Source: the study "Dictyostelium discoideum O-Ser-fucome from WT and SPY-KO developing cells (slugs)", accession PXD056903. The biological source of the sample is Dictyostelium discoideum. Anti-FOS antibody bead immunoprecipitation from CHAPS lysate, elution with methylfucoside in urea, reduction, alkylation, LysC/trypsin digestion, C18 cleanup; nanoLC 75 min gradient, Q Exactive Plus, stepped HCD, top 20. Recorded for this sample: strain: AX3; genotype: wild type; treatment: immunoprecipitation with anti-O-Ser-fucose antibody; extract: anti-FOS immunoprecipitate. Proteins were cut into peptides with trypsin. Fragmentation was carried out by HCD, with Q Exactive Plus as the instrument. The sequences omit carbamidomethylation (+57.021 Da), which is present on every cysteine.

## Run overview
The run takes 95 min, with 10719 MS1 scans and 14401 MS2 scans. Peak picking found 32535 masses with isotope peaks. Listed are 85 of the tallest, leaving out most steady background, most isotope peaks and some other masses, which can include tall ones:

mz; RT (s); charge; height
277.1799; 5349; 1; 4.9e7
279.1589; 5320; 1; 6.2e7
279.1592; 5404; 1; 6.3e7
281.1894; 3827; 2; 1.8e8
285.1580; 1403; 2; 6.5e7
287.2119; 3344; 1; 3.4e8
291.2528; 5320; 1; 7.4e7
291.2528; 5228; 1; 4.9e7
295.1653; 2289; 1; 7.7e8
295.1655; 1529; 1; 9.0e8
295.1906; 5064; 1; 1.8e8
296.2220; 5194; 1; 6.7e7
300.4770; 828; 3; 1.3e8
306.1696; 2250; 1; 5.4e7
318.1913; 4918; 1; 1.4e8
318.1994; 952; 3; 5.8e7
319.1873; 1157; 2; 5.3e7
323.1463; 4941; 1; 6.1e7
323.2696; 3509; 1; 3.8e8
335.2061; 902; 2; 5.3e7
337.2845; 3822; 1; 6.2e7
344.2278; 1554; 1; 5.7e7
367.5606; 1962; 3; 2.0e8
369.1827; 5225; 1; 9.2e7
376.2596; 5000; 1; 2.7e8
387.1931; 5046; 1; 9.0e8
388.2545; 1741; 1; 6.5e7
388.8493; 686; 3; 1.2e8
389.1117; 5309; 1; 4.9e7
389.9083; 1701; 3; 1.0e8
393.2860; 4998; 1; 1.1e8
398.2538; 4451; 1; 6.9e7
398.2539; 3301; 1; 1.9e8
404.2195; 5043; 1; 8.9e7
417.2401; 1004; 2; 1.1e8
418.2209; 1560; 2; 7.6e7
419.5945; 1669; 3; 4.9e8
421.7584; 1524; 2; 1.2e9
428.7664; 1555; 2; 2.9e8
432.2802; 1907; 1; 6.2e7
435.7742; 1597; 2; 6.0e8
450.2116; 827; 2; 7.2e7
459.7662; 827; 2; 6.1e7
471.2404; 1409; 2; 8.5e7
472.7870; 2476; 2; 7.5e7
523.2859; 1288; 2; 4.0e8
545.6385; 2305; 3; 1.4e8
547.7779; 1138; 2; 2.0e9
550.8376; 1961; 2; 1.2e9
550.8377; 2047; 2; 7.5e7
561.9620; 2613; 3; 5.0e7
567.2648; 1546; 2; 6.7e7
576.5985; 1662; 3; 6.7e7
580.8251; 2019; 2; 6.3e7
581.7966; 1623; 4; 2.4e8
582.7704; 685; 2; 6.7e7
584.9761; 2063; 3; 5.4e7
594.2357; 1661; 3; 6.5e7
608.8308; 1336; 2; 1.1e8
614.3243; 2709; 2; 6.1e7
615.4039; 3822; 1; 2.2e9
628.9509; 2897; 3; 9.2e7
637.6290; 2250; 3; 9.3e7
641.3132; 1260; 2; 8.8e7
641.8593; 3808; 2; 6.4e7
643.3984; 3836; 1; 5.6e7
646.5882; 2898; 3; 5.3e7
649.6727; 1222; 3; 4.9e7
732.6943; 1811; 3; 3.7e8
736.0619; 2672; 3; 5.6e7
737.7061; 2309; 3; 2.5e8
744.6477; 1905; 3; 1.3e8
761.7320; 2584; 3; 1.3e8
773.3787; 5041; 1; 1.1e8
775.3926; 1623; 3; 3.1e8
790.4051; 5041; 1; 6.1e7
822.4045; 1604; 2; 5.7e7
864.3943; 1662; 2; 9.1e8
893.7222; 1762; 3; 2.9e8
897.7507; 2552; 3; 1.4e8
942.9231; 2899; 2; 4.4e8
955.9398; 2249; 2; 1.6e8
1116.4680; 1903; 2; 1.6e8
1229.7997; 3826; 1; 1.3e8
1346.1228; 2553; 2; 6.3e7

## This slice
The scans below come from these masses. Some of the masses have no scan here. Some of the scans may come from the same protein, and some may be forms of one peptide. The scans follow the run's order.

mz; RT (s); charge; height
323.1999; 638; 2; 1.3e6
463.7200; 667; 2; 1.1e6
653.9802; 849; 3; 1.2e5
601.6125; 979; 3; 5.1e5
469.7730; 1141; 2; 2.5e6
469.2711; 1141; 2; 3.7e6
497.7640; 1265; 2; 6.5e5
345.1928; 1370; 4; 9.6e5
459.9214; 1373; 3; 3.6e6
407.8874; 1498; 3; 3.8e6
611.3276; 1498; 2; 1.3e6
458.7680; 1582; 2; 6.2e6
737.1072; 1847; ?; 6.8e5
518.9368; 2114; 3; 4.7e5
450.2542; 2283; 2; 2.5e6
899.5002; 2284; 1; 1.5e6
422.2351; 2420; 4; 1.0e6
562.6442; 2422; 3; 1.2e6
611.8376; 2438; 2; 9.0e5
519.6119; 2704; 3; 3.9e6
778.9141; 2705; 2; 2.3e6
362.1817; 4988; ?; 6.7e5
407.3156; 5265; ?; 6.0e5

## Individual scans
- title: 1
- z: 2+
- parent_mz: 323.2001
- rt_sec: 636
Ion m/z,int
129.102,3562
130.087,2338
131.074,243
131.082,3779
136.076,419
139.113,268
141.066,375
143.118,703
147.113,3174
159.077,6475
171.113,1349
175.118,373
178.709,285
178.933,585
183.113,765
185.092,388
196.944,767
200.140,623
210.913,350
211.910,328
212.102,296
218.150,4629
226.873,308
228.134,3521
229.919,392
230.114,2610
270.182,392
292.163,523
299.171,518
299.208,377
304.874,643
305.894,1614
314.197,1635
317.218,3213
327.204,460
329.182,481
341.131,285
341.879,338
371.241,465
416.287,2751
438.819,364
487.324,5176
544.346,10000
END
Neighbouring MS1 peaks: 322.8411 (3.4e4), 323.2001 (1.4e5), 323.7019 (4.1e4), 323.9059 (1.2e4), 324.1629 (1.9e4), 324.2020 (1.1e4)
Candidate: TGAVVAK, high, 99%
From: Elongation factor 1-alpha (eef1a1, P0CT31)
Fragment matches:
- 129.102: y1-18
- 130.087: y1-17
- 131.082: a2
- 141.066: b2-18
- 143.118: internal-AV-28
- 147.113: y1
- 159.077: b2
- 171.113: internal-AV
- 200.140: y2-18
- 212.102: b3-18
- 218.150: y2
- 228.134: internal-GAV
- 230.114: b3
- 270.182: internal-AVV
- 299.208: y3-18
- 314.197: parent-18^2
- 317.218: y3
- 327.204: internal-GAVV
- 329.182: b4
- 416.287: y4
- 487.324: y5
- 544.346: y6

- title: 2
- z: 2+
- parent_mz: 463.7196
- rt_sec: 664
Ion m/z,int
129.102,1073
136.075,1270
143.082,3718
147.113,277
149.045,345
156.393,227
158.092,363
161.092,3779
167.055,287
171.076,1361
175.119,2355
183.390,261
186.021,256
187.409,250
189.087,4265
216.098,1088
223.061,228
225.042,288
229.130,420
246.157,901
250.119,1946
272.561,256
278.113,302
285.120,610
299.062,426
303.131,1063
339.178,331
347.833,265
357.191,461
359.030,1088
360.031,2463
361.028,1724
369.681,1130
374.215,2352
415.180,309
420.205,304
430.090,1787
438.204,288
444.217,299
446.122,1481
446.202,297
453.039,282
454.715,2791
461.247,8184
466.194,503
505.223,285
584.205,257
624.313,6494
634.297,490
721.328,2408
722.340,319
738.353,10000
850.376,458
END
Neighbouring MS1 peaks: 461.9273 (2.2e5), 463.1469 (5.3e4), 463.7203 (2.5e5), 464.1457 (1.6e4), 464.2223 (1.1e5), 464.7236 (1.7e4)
Candidate: STNYSQAR, high, 99%
From: Elongation factor 1-alpha (eef1a1, P0CT31)
Fragment matches:
- 136.075: immonium Y
- 158.092: y1-17
- 161.092: a2
- 171.076: b2-18
- 175.119: y1
- 189.087: b2
- 216.098: internal-TN
- 229.130: y2-17
- 246.157: y2
- 250.119: internal-NY-28
- 278.113: internal-NY
- 285.120: b3-18
- 303.131: b3
- 357.191: y3-17
- 369.681: y6^2
- 374.215: y3
- 420.205: y7^2
- 444.217: y4-17
- 454.715: parent-18^2
- 461.247: y4
- 466.194: b4
- 624.313: y5
- 721.328: y6-17
- 738.353: y6

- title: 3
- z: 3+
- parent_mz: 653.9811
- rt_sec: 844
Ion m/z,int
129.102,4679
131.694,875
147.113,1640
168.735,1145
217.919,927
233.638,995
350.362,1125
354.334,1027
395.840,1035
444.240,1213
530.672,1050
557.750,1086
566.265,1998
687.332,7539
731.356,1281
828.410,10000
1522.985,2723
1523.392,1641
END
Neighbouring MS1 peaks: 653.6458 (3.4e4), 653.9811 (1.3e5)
Candidate: RGMVAGDSKNDPPQETEK via the M+1 peak, fairly high, 90%
From: Elongation factor 1-alpha (eef1a1, P0CT31)
Fragment matches:
- 129.102: y1-18
- 147.113: y1
- 444.240: b4
- 557.750: b11-17^2
- 566.265: b11^2
- 687.332: b7
- 731.356: y6
- 828.410: y7

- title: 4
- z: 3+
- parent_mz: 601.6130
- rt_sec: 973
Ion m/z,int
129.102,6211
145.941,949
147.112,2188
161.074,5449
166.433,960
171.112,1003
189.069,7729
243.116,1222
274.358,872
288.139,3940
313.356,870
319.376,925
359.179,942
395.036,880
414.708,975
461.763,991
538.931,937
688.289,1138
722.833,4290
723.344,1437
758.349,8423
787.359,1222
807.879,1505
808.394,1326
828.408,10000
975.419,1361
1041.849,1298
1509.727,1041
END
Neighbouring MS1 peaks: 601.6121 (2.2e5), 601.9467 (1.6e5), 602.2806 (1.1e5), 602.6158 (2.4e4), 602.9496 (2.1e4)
Candidate: GMVAGDSKNDPPQETEK, fairly high, 90%
From: Elongation factor 1-alpha (eef1a1, P0CT31)
Fragment matches:
- 129.102: y1-18
- 147.112: y1
- 161.074: a2
- 171.112: internal-VA
- 189.069: b2
- 288.139: b3
- 359.179: b4
- 414.708: y7^2
- 722.833: y13^2
- 758.349: y14^2
- 807.879: y15^2
- 828.408: y7
- 975.419: b10

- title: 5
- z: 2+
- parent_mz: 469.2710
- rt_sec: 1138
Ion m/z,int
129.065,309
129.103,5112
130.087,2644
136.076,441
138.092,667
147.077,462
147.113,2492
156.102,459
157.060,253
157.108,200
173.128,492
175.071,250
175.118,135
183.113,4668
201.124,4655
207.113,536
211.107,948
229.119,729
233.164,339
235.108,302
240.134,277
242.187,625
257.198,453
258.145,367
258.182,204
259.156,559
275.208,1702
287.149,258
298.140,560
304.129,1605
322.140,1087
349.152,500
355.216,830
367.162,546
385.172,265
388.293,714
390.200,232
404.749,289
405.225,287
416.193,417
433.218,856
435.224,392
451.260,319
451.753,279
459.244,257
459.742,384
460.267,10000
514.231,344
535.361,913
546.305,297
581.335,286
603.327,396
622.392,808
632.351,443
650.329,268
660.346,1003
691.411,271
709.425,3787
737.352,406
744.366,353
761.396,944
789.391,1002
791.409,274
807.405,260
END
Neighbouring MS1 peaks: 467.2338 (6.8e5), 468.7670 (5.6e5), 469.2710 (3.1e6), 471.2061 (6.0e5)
Candidate: EVSSFIKK, high, 99%
From: Elongation factor 1-alpha (eef1a1, P0CT31)
Fragment matches:
- 129.103: y1-18
- 130.087: y1-17
- 147.077: internal-SS-28
- 147.113: y1
- 157.060: internal-SS-18
- 175.071: internal-SS
- 201.124: a2
- 207.113: internal-SF-28
- 211.107: b2-18
- 229.119: b2
- 235.108: internal-SF
- 242.187: internal-IK
- 257.198: y2-18
- 258.182: y2-17
- 275.208: y2
- 298.140: b3-18
- 304.129: internal-SSF-18
- 322.140: internal-SSF
- 355.216: y6^2
- 385.172: b4-18
- 388.293: y3
- 404.749: y7^2
- 435.224: internal-SSFI
- 460.267: parent-18^2
- 535.361: y4
- 622.392: y5
- 691.411: y6-18
- 709.425: y6
Another precursor seems to contribute: RFELGGEK/2 at m/z 468.25, with y4 390.200, b3 433.218, b4 546.305, b5 603.327, b6 660.346, b7 789.391

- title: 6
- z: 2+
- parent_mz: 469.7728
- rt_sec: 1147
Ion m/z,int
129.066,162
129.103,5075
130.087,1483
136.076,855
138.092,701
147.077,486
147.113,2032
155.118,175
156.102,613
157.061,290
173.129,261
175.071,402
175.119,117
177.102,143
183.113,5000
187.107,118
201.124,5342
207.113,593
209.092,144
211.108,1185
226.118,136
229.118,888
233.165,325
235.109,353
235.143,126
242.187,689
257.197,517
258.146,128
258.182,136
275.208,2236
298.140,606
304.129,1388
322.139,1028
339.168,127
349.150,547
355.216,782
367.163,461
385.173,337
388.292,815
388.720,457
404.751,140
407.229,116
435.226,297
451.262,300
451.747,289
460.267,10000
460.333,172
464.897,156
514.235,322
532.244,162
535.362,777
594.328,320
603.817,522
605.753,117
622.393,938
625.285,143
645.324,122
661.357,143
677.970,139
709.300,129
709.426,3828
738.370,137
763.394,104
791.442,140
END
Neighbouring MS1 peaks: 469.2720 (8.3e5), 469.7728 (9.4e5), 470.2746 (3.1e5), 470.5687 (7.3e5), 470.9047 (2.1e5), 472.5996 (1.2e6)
Candidate: EVSSFIKK via the M+1 peak, high, 99%
From: Elongation factor 1-alpha (eef1a1, P0CT31)
Fragment matches:
- 129.103: y1-18
- 130.087: y1-17
- 147.077: internal-SS-28
- 147.113: y1
- 157.061: internal-SS-18
- 175.071: internal-SS
- 187.107: internal-VS
- 201.124: a2
- 207.113: internal-SF-28
- 211.108: b2-18
- 229.118: b2
- 235.109: internal-SF
- 242.187: internal-IK
- 257.197: y2-18
- 258.182: y2-17
- 275.208: y2
- 298.140: b3-18
- 304.129: internal-SSF-18
- 322.139: internal-SSF
- 355.216: y6^2
- 385.173: b4-18
- 388.292: y3
- 404.751: y7^2
- 435.226: internal-SSFI
- 460.267: parent-18^2
- 532.244: b5-18
- 535.362: y4
- 622.393: y5
- 645.324: b6-18
- 709.426: y6

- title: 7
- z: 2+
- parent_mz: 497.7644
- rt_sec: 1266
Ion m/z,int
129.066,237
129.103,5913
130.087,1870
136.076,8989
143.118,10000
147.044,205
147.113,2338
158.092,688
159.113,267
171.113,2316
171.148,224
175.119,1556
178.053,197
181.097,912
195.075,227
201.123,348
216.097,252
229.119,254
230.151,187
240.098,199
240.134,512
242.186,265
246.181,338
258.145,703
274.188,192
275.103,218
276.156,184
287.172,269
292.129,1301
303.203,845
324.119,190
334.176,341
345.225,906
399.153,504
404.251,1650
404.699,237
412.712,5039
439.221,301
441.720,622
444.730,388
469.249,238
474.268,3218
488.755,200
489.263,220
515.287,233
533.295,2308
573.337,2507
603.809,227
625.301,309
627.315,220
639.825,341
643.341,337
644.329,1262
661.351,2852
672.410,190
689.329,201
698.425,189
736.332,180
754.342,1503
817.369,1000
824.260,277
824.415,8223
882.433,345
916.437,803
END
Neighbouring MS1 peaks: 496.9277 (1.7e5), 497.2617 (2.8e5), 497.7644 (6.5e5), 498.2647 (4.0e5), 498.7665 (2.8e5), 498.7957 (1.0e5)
Candidate: GIYQETGVK, high, 99%
From: Mitochondrial substrate carrier family protein Z (mcfZ, Q54B67)
Fragment matches:
- 129.103: y1-18
- 130.087: y1-17
- 136.076: immonium Y
- 143.118: a2
- 147.113: y1
- 171.113: b2
- 246.181: y2
- 258.145: y5-18^2
- 292.129: internal-YQ
- 303.203: y3
- 334.176: b3
- 404.251: y4
- 412.712: y7^2
- 469.249: y8^2
- 488.755: parent-18^2
- 515.287: y5-18
- 533.295: y5
- 643.341: y6-18
- 644.329: y6-17
- 661.351: y6
- 824.415: y7
Another precursor seems to contribute: TKGEAGTGDVVEAVR/3 at m/z 496.93, with y1 175.119, b2 230.151, y2 274.188, b3 287.172, y3 345.225, y4 474.268, y5 573.337, b9 817.369, b10 916.437

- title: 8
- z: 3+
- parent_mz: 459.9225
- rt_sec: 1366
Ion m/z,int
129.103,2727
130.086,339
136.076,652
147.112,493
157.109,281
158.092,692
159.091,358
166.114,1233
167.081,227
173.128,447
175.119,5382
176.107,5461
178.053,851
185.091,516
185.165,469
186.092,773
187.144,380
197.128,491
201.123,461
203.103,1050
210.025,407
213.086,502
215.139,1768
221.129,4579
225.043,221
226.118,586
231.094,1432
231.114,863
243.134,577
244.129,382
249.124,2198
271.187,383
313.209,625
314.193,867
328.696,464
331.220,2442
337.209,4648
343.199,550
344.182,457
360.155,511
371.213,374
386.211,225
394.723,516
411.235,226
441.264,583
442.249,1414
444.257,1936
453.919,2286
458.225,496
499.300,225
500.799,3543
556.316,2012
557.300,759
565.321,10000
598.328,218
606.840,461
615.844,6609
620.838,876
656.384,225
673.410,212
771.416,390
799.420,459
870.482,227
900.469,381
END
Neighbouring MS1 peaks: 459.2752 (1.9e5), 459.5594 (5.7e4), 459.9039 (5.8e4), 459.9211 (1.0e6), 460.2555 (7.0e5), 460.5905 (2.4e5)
Candidate: FTEIVDKVDRR, high, 99%
From: Elongation factor 1-alpha (eef1a1, P0CT31)
Fragment matches:
- 157.109: y1-18
- 158.092: y1-17
- 166.114: y2^2
- 175.119: y1
- 215.139: internal-EI-28
- 221.129: a2
- 231.114: b2-18
- 243.134: internal-EI
- 244.129: internal-DK
- 249.124: b2
- 313.209: y2-18
- 314.193: y2-17
- 328.696: y5-17^2
- 331.220: y2
- 337.209: y5^2
- 343.199: internal-VDK
- 344.182: internal-TEI
- 360.155: b3-18
- 386.211: y6-17^2
- 394.723: y6^2
- 444.257: y7^2
- 453.919: parent-18^3
- 458.225: internal-DKVD
- 499.300: internal-KVDR
- 500.799: y8^2
- 556.316: y9-18^2
- 565.321: y9^2
- 606.840: y10-18^2
- 615.844: y10^2
- 656.384: y5-17
- 673.410: y5
- 771.416: y6-17
- 870.482: y7-17

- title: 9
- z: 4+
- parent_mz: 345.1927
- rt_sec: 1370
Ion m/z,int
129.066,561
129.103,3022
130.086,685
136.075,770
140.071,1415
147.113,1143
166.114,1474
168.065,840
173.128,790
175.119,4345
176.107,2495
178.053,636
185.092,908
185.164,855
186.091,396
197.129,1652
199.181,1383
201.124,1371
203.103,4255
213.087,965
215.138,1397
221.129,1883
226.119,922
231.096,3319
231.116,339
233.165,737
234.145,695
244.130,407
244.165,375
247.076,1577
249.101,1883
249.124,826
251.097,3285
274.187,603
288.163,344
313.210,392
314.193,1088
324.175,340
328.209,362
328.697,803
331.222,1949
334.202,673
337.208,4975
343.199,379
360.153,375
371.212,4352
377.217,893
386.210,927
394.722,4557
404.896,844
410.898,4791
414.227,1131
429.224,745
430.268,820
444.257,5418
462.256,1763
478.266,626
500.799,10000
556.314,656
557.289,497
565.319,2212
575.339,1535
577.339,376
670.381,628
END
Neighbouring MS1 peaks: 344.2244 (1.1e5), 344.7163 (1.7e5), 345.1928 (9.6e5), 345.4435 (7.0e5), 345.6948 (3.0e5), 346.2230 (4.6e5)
Same neutral mass as scan 8, at another charge and at about the same time. Shared peaks include scan 8's y1, y2, y2^2, y5^2, y6^2, y7^2, y8^2 and y9^2.
Candidate: FTEIVDKVDRR, high, 99%
From: Elongation factor 1-alpha (eef1a1, P0CT31)
Fragment matches:
- 166.114: y2^2
- 175.119: y1
- 203.103: internal-TE-28
- 213.087: internal-TE-18
- 221.129: a2
- 231.096: internal-TE
- 231.116: b2-18
- 244.130: internal-DK
- 249.124: b2
- 313.210: y2-18
- 314.193: y2-17
- 328.697: y5-17^2
- 331.222: y2
- 334.202: y8^3
- 337.208: y5^2
- 343.199: internal-VDK
- 360.153: b3-18
- 377.217: y9^3
- 386.210: y6-17^2
- 394.722: y6^2
- 410.898: y10^3
- 429.224: y3-17
- 444.257: y7^2
- 500.799: y8^2
- 556.314: y9-18^2
- 565.319: y9^2

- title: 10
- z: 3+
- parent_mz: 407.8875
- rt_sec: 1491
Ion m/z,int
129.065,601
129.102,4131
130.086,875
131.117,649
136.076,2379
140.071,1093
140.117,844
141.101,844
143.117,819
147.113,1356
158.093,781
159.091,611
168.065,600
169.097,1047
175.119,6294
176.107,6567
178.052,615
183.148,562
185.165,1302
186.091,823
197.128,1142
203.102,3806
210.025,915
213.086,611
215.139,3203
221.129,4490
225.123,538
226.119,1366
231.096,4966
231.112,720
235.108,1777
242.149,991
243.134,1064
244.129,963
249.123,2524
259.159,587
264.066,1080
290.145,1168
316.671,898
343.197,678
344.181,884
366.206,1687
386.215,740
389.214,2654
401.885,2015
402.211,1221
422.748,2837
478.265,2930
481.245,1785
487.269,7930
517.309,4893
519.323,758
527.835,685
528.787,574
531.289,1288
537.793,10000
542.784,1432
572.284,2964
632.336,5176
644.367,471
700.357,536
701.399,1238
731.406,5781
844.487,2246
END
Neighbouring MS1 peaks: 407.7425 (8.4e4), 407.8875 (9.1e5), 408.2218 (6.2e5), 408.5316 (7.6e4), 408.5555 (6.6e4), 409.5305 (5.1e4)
Relative to scan 9, the neutral mass is about 156.10 Da lighter. The peaks in common include scan 9's b2 and y1. Moved by the same mass, divided by the ion's charge: scan 9's y5^2 to 259.159 (y4^2 here), y6^2 to 316.671 (y5^2 here), y7^2 to 366.206 (y6^2 here), y8^2 to 422.748 (y7^2 here), y9^2 to 487.269 (y8^2 here).
Candidate: FTEIVDKVDR, high, 99%
From: Elongation factor 1-alpha (eef1a1, P0CT31)
Fragment matches:
- 158.093: y1-17
- 175.119: y1
- 203.102: internal-TE-28
- 213.086: internal-TE-18
- 215.139: internal-EI-28
- 221.129: a2
- 225.123: internal-EI-18
- 231.096: internal-TE
- 231.112: b2-18
- 243.134: internal-EI
- 244.129: internal-DK
- 249.123: b2
- 259.159: y4^2
- 290.145: y2
- 316.671: y5^2
- 343.197: internal-VDK
- 344.181: internal-TEI
- 366.206: y6^2
- 389.214: y3
- 401.885: parent-18^3
- 402.211: parent-17^3
- 422.748: y7^2
- 478.265: y8-18^2
- 487.269: y8^2
- 517.309: y4
- 528.787: y9-18^2
- 537.793: y9^2
- 632.336: y5
- 731.406: y6
- 844.487: y7

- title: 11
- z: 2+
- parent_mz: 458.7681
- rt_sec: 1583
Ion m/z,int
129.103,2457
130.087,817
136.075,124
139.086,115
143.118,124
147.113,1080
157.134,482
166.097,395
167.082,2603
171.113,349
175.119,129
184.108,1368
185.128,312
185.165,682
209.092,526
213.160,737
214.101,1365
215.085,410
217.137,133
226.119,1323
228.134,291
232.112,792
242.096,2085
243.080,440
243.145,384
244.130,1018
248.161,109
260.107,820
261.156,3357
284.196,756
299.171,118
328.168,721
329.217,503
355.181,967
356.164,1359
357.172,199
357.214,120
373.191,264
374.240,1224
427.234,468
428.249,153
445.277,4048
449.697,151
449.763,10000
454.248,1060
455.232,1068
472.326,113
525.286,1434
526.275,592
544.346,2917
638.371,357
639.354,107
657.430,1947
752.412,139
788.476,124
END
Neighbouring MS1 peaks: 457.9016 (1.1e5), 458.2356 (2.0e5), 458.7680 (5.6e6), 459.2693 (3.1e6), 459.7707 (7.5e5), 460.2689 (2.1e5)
Candidate: QMIVAINK, high, 99%
From: Elongation factor 1-alpha (eef1a1, P0CT31)
Fragment matches:
- 129.103: y1-18
- 130.087: y1-17
- 143.118: internal-VA-28
- 147.113: y1
- 157.134: internal-AI-28
- 171.113: internal-VA
- 185.128: internal-AI
- 185.165: internal-IV-28
- 213.160: internal-IV
- 228.134: internal-IN
- 232.112: a2
- 242.096: b2-18
- 243.080: b2-17
- 243.145: y2-18
- 244.130: y2-17
- 260.107: b2
- 261.156: y2
- 284.196: internal-IVA
- 299.171: internal-AIN
- 329.217: y6^2
- 355.181: b3-18
- 356.164: b3-17
- 357.214: y3-17
- 373.191: b3
- 374.240: y3
- 428.249: y4-17
- 445.277: y4
- 449.763: parent-18^2
- 454.248: b4-18
- 455.232: b4-17
- 525.286: b5-18
- 526.275: b5-17
- 544.346: y5
- 638.371: b6-18
- 639.354: b6-17
- 657.430: y6
- 752.412: b7-18
- 788.476: y7

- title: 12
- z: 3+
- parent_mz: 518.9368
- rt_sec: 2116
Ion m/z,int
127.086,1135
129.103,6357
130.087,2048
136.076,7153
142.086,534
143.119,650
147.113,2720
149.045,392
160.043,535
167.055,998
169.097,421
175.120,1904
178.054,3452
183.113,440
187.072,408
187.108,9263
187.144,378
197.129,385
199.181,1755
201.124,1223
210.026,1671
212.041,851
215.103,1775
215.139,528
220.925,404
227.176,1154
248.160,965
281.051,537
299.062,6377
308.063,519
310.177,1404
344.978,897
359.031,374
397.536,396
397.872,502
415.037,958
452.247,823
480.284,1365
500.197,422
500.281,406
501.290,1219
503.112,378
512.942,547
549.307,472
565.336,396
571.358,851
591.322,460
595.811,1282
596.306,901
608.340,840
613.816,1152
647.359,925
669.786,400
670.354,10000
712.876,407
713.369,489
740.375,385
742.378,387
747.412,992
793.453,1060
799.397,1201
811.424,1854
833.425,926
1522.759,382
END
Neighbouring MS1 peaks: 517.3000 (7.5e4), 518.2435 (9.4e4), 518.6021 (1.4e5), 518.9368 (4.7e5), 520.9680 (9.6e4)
Candidate: DVLREEGFQGLYK via the M+1 peak, high, 99%
From: Mitochondrial substrate carrier family protein Z (mcfZ, Q54B67)
Fragment matches:
- 129.103: y1-18
- 130.087: y1-17
- 136.076: immonium Y
- 147.113: y1
- 187.072: internal-EG
- 187.108: a2
- 215.103: b2
- 310.177: y2
- 480.284: y4
- 591.322: y5-17
- 596.306: b5-17
- 608.340: y5
- 613.816: y10^2
- 670.354: y11^2
- 742.378: b6
- 799.397: b7

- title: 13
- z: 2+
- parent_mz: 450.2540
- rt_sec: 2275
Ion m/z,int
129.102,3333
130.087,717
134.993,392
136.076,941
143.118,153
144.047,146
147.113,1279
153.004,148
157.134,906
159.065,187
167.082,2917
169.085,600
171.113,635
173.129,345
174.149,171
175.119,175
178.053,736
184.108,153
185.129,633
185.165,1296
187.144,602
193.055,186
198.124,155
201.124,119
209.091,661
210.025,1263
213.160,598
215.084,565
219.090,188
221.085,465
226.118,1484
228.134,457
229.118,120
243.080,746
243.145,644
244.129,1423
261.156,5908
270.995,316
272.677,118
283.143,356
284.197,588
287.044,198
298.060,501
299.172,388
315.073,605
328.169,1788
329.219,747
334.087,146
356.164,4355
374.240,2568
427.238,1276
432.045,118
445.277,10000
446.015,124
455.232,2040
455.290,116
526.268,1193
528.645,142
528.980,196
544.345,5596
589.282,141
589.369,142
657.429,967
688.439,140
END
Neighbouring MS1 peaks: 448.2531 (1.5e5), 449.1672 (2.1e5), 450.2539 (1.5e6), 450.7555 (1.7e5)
Compared with scan 11, the neutral mass is about 17.03 Da lighter. The peaks in common include that scan's y1, y2, y3, y4, y5, y6 and y6^2. Shifted by that mass: scan 11's b2 to 243.080, b3 to 356.164.
Candidate: (pyro)-QMIVAINK, high, 99%
From: Elongation factor 1-alpha (eef1a1, P0CT31)
Fragment matches:
- 129.102: y1-18
- 130.087: y1-17
- 143.118: internal-VA-28
- 147.113: y1
- 157.134: internal-AI-28
- 171.113: internal-VA
- 185.129: internal-AI
- 185.165: internal-IV-28
- 213.160: internal-IV
- 215.084: a2
- 228.134: internal-IN
- 243.080: b2
- 243.145: y2-18
- 244.129: y2-17
- 261.156: y2
- 272.677: y5^2
- 284.197: internal-IVA
- 299.172: internal-AIN
- 328.169: a3
- 329.219: y6^2
- 356.164: b3
- 374.240: y3
- 427.238: a4
- 445.277: y4
- 455.232: b4
- 526.268: b5
- 544.345: y5
- 657.429: y6

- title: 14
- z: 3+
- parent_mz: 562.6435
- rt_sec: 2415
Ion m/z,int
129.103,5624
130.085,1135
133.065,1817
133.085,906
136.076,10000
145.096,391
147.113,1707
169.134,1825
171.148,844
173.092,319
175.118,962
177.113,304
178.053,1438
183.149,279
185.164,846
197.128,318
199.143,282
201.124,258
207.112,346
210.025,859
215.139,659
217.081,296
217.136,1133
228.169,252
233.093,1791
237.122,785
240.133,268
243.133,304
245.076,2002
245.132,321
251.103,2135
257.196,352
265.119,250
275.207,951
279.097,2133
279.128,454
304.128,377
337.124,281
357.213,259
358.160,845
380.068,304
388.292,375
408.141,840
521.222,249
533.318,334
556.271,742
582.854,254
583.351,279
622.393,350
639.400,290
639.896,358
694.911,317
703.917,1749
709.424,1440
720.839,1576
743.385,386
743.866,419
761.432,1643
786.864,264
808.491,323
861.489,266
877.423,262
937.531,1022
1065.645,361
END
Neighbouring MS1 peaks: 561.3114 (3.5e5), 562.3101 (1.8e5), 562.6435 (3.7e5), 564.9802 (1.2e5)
Candidate: YDEIVKEVSSFIKK via the M+1 peak, high, 99%
From: Elongation factor 1-alpha (eef1a1, P0CT31)
Fragment matches:
- 129.103: y1-18
- 130.085: y1-17
- 136.076: immonium Y
- 147.113: y1
- 215.139: internal-EI-28
- 217.081: internal-DE-28
- 228.169: internal-VK
- 243.133: internal-EI
- 245.076: internal-DE
- 251.103: a2
- 257.196: y2-18
- 275.207: y2
- 279.097: b2
- 357.213: internal-VKE
- 358.160: internal-DEI
- 388.292: y3
- 408.141: b3
- 521.222: b4
- 533.318: y9^2
- 582.854: y10^2
- 583.351: y10^2 13C
- 622.393: y5
- 639.400: y11^2
- 639.896: y11^2 13C
- 694.911: y12-18^2
- 703.917: y12^2
- 709.424: y6
- 761.432: y13^2
- 808.491: y7
- 877.423: b7
- 937.531: y8
- 1065.645: y9

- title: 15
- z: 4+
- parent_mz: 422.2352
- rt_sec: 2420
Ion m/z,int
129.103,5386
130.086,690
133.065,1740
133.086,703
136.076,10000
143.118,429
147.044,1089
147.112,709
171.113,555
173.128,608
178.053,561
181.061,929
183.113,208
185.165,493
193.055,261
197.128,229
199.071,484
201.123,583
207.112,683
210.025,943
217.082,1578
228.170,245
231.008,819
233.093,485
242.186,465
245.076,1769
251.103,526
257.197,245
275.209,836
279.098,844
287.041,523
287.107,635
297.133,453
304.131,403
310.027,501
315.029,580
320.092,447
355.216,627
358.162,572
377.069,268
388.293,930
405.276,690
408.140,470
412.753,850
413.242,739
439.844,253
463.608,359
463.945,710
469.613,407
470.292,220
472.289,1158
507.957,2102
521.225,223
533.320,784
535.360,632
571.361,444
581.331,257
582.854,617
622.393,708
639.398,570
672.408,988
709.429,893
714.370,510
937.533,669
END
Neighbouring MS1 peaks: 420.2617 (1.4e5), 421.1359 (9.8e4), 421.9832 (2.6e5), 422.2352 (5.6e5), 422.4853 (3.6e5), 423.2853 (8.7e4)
Candidate: YDEIVKEVSSFIKK via the M+1 peak, high, 99%
From: Elongation factor 1-alpha (eef1a1, P0CT31)
Fragment matches:
- 129.103: y1-18
- 130.086: y1-17
- 136.076: immonium Y
- 147.112: y1
- 217.082: internal-DE-28
- 228.170: internal-VK
- 242.186: internal-IK
- 245.076: internal-DE
- 251.103: a2
- 257.197: y2-18
- 275.209: y2
- 279.098: b2
- 355.216: y6^2
- 358.162: internal-DEI
- 388.293: y3
- 408.140: b3
- 469.613: y12^3
- 507.957: y13^3
- 521.225: b4
- 533.320: y9^2
- 535.360: y4
- 582.854: y10^2
- 622.393: y5
- 639.398: y11^2
- 709.429: y6
- 937.533: y8

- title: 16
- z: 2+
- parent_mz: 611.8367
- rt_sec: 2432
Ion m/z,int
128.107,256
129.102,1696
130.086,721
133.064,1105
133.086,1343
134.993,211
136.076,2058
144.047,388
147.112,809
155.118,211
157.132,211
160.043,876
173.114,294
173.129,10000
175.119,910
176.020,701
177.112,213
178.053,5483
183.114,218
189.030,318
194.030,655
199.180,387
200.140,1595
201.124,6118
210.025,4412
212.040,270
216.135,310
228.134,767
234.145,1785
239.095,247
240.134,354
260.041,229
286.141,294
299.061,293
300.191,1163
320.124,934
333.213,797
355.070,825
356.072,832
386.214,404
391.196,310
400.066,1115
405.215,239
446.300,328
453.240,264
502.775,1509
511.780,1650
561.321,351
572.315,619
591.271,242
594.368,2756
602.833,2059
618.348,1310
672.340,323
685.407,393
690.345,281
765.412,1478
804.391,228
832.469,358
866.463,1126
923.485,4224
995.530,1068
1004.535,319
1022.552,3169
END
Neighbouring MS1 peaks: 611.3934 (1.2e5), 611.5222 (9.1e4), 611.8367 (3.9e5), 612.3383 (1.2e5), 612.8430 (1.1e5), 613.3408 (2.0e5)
Candidate: SIVGTFGDIVSK, high, 99%
From: Mitochondrial substrate carrier family protein Z (mcfZ, Q54B67)
Fragment matches:
- 129.102: y1-18
- 130.086: y1-17
- 147.112: y1
- 173.129: a2
- 183.114: b2-18
- 201.124: b2
- 216.135: y2-18
- 234.145: y2
- 286.141: internal-GDI
- 300.191: b3
- 320.124: internal-FGD
- 333.213: y3
- 405.215: internal-VGTF
- 446.300: y4
- 453.240: y9-18^2
- 502.775: y10-18^2
- 511.780: y10^2
- 561.321: y5
- 602.833: parent-18^2
- 618.348: y6
- 765.412: y7
- 866.463: y8
- 923.485: y9
- 1004.535: y10-18
- 1022.552: y10

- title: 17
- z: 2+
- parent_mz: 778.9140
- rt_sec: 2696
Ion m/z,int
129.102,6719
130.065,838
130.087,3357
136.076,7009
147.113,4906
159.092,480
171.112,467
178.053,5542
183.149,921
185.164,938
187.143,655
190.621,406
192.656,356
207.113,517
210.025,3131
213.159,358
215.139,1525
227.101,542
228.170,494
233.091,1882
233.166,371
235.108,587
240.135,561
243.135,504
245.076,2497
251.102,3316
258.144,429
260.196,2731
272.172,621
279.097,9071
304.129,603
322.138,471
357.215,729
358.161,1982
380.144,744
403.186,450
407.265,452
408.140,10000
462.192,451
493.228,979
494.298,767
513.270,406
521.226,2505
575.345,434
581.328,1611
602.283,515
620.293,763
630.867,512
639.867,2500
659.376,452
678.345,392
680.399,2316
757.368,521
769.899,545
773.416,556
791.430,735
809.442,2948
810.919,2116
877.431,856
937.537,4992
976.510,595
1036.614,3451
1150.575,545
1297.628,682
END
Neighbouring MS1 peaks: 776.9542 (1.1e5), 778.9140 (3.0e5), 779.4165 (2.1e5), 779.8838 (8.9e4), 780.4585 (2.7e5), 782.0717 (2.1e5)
Candidate: YDEIVKEVSSFIK, high, 99%
From: Elongation factor 1-alpha (eef1a1, P0CT31)
Fragment matches:
- 129.102: y1-18
- 130.087: y1-17
- 136.076: immonium Y
- 147.113: y1
- 185.164: internal-IV-28
- 207.113: internal-SF-28
- 213.159: internal-IV
- 215.139: internal-EI-28
- 228.170: internal-VK
- 235.108: internal-SF
- 240.135: internal-KE-18
- 243.135: internal-EI
- 245.076: internal-DE
- 251.102: a2
- 258.144: internal-KE
- 260.196: y2
- 279.097: b2
- 304.129: internal-SSF-18
- 322.138: internal-SSF
- 357.215: internal-VKE
- 358.161: internal-DEI
- 380.144: a3
- 403.186: internal-EVSS
- 407.265: y3
- 408.140: b3
- 493.228: a4
- 494.298: y4
- 521.226: b4
- 575.345: y10^2
- 581.328: y5
- 602.283: b5-18
- 620.293: b5
- 630.867: y11-18^2
- 639.867: y11^2
- 680.399: y6
- 769.899: parent-18^2
- 791.430: y7-18
- 809.442: y7
- 877.431: b7
- 937.537: y8
- 976.510: b8
- 1036.614: y9
- 1150.575: b10
- 1297.628: b11

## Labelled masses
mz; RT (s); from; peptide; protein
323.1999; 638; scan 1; TGAVVAK; eef1a1
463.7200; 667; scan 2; STNYSQAR; eef1a1
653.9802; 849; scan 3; RGMVAGDSKNDPPQETEK via the M+1 peak; eef1a1
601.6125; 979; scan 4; GMVAGDSKNDPPQETEK; eef1a1
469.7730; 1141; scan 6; EVSSFIKK via the M+1 peak; eef1a1
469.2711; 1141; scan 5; EVSSFIKK; eef1a1
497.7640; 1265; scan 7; GIYQETGVK; mcfZ
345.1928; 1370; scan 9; FTEIVDKVDRR; eef1a1
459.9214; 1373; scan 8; FTEIVDKVDRR; eef1a1
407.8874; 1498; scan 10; FTEIVDKVDR; eef1a1
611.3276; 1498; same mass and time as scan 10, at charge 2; FTEIVDKVDR; eef1a1
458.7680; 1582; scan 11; QMIVAINK; eef1a1
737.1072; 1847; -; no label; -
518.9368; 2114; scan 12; DVLREEGFQGLYK via the M+1 peak; mcfZ
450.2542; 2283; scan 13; (pyro)-QMIVAINK; eef1a1
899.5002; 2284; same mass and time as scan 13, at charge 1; (pyro)-QMIVAINK; eef1a1
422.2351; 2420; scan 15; YDEIVKEVSSFIKK via the M+1 peak; eef1a1
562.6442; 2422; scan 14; YDEIVKEVSSFIKK via the M+1 peak; eef1a1
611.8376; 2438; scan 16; SIVGTFGDIVSK; mcfZ
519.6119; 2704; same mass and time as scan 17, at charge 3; YDEIVKEVSSFIK; eef1a1
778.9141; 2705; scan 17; YDEIVKEVSSFIK; eef1a1
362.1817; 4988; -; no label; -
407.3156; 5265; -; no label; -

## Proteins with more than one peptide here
- Scans 1, 2, 3, 4, 5, 6, 8, 9, 10, 11, 13, 14, 15 and 17: 10 peptides of Elongation factor 1-alpha (eef1a1, P0CT31). These scans cover residues 147-154, 159-180, 310-327 and 360-377 of its 453 residues.
- Scans 7, 12 and 16: 3 peptides of Mitochondrial substrate carrier family protein Z (mcfZ, Q54B67). These scans cover residues 51-62, 162-174 and 255-263 of its 301 residues.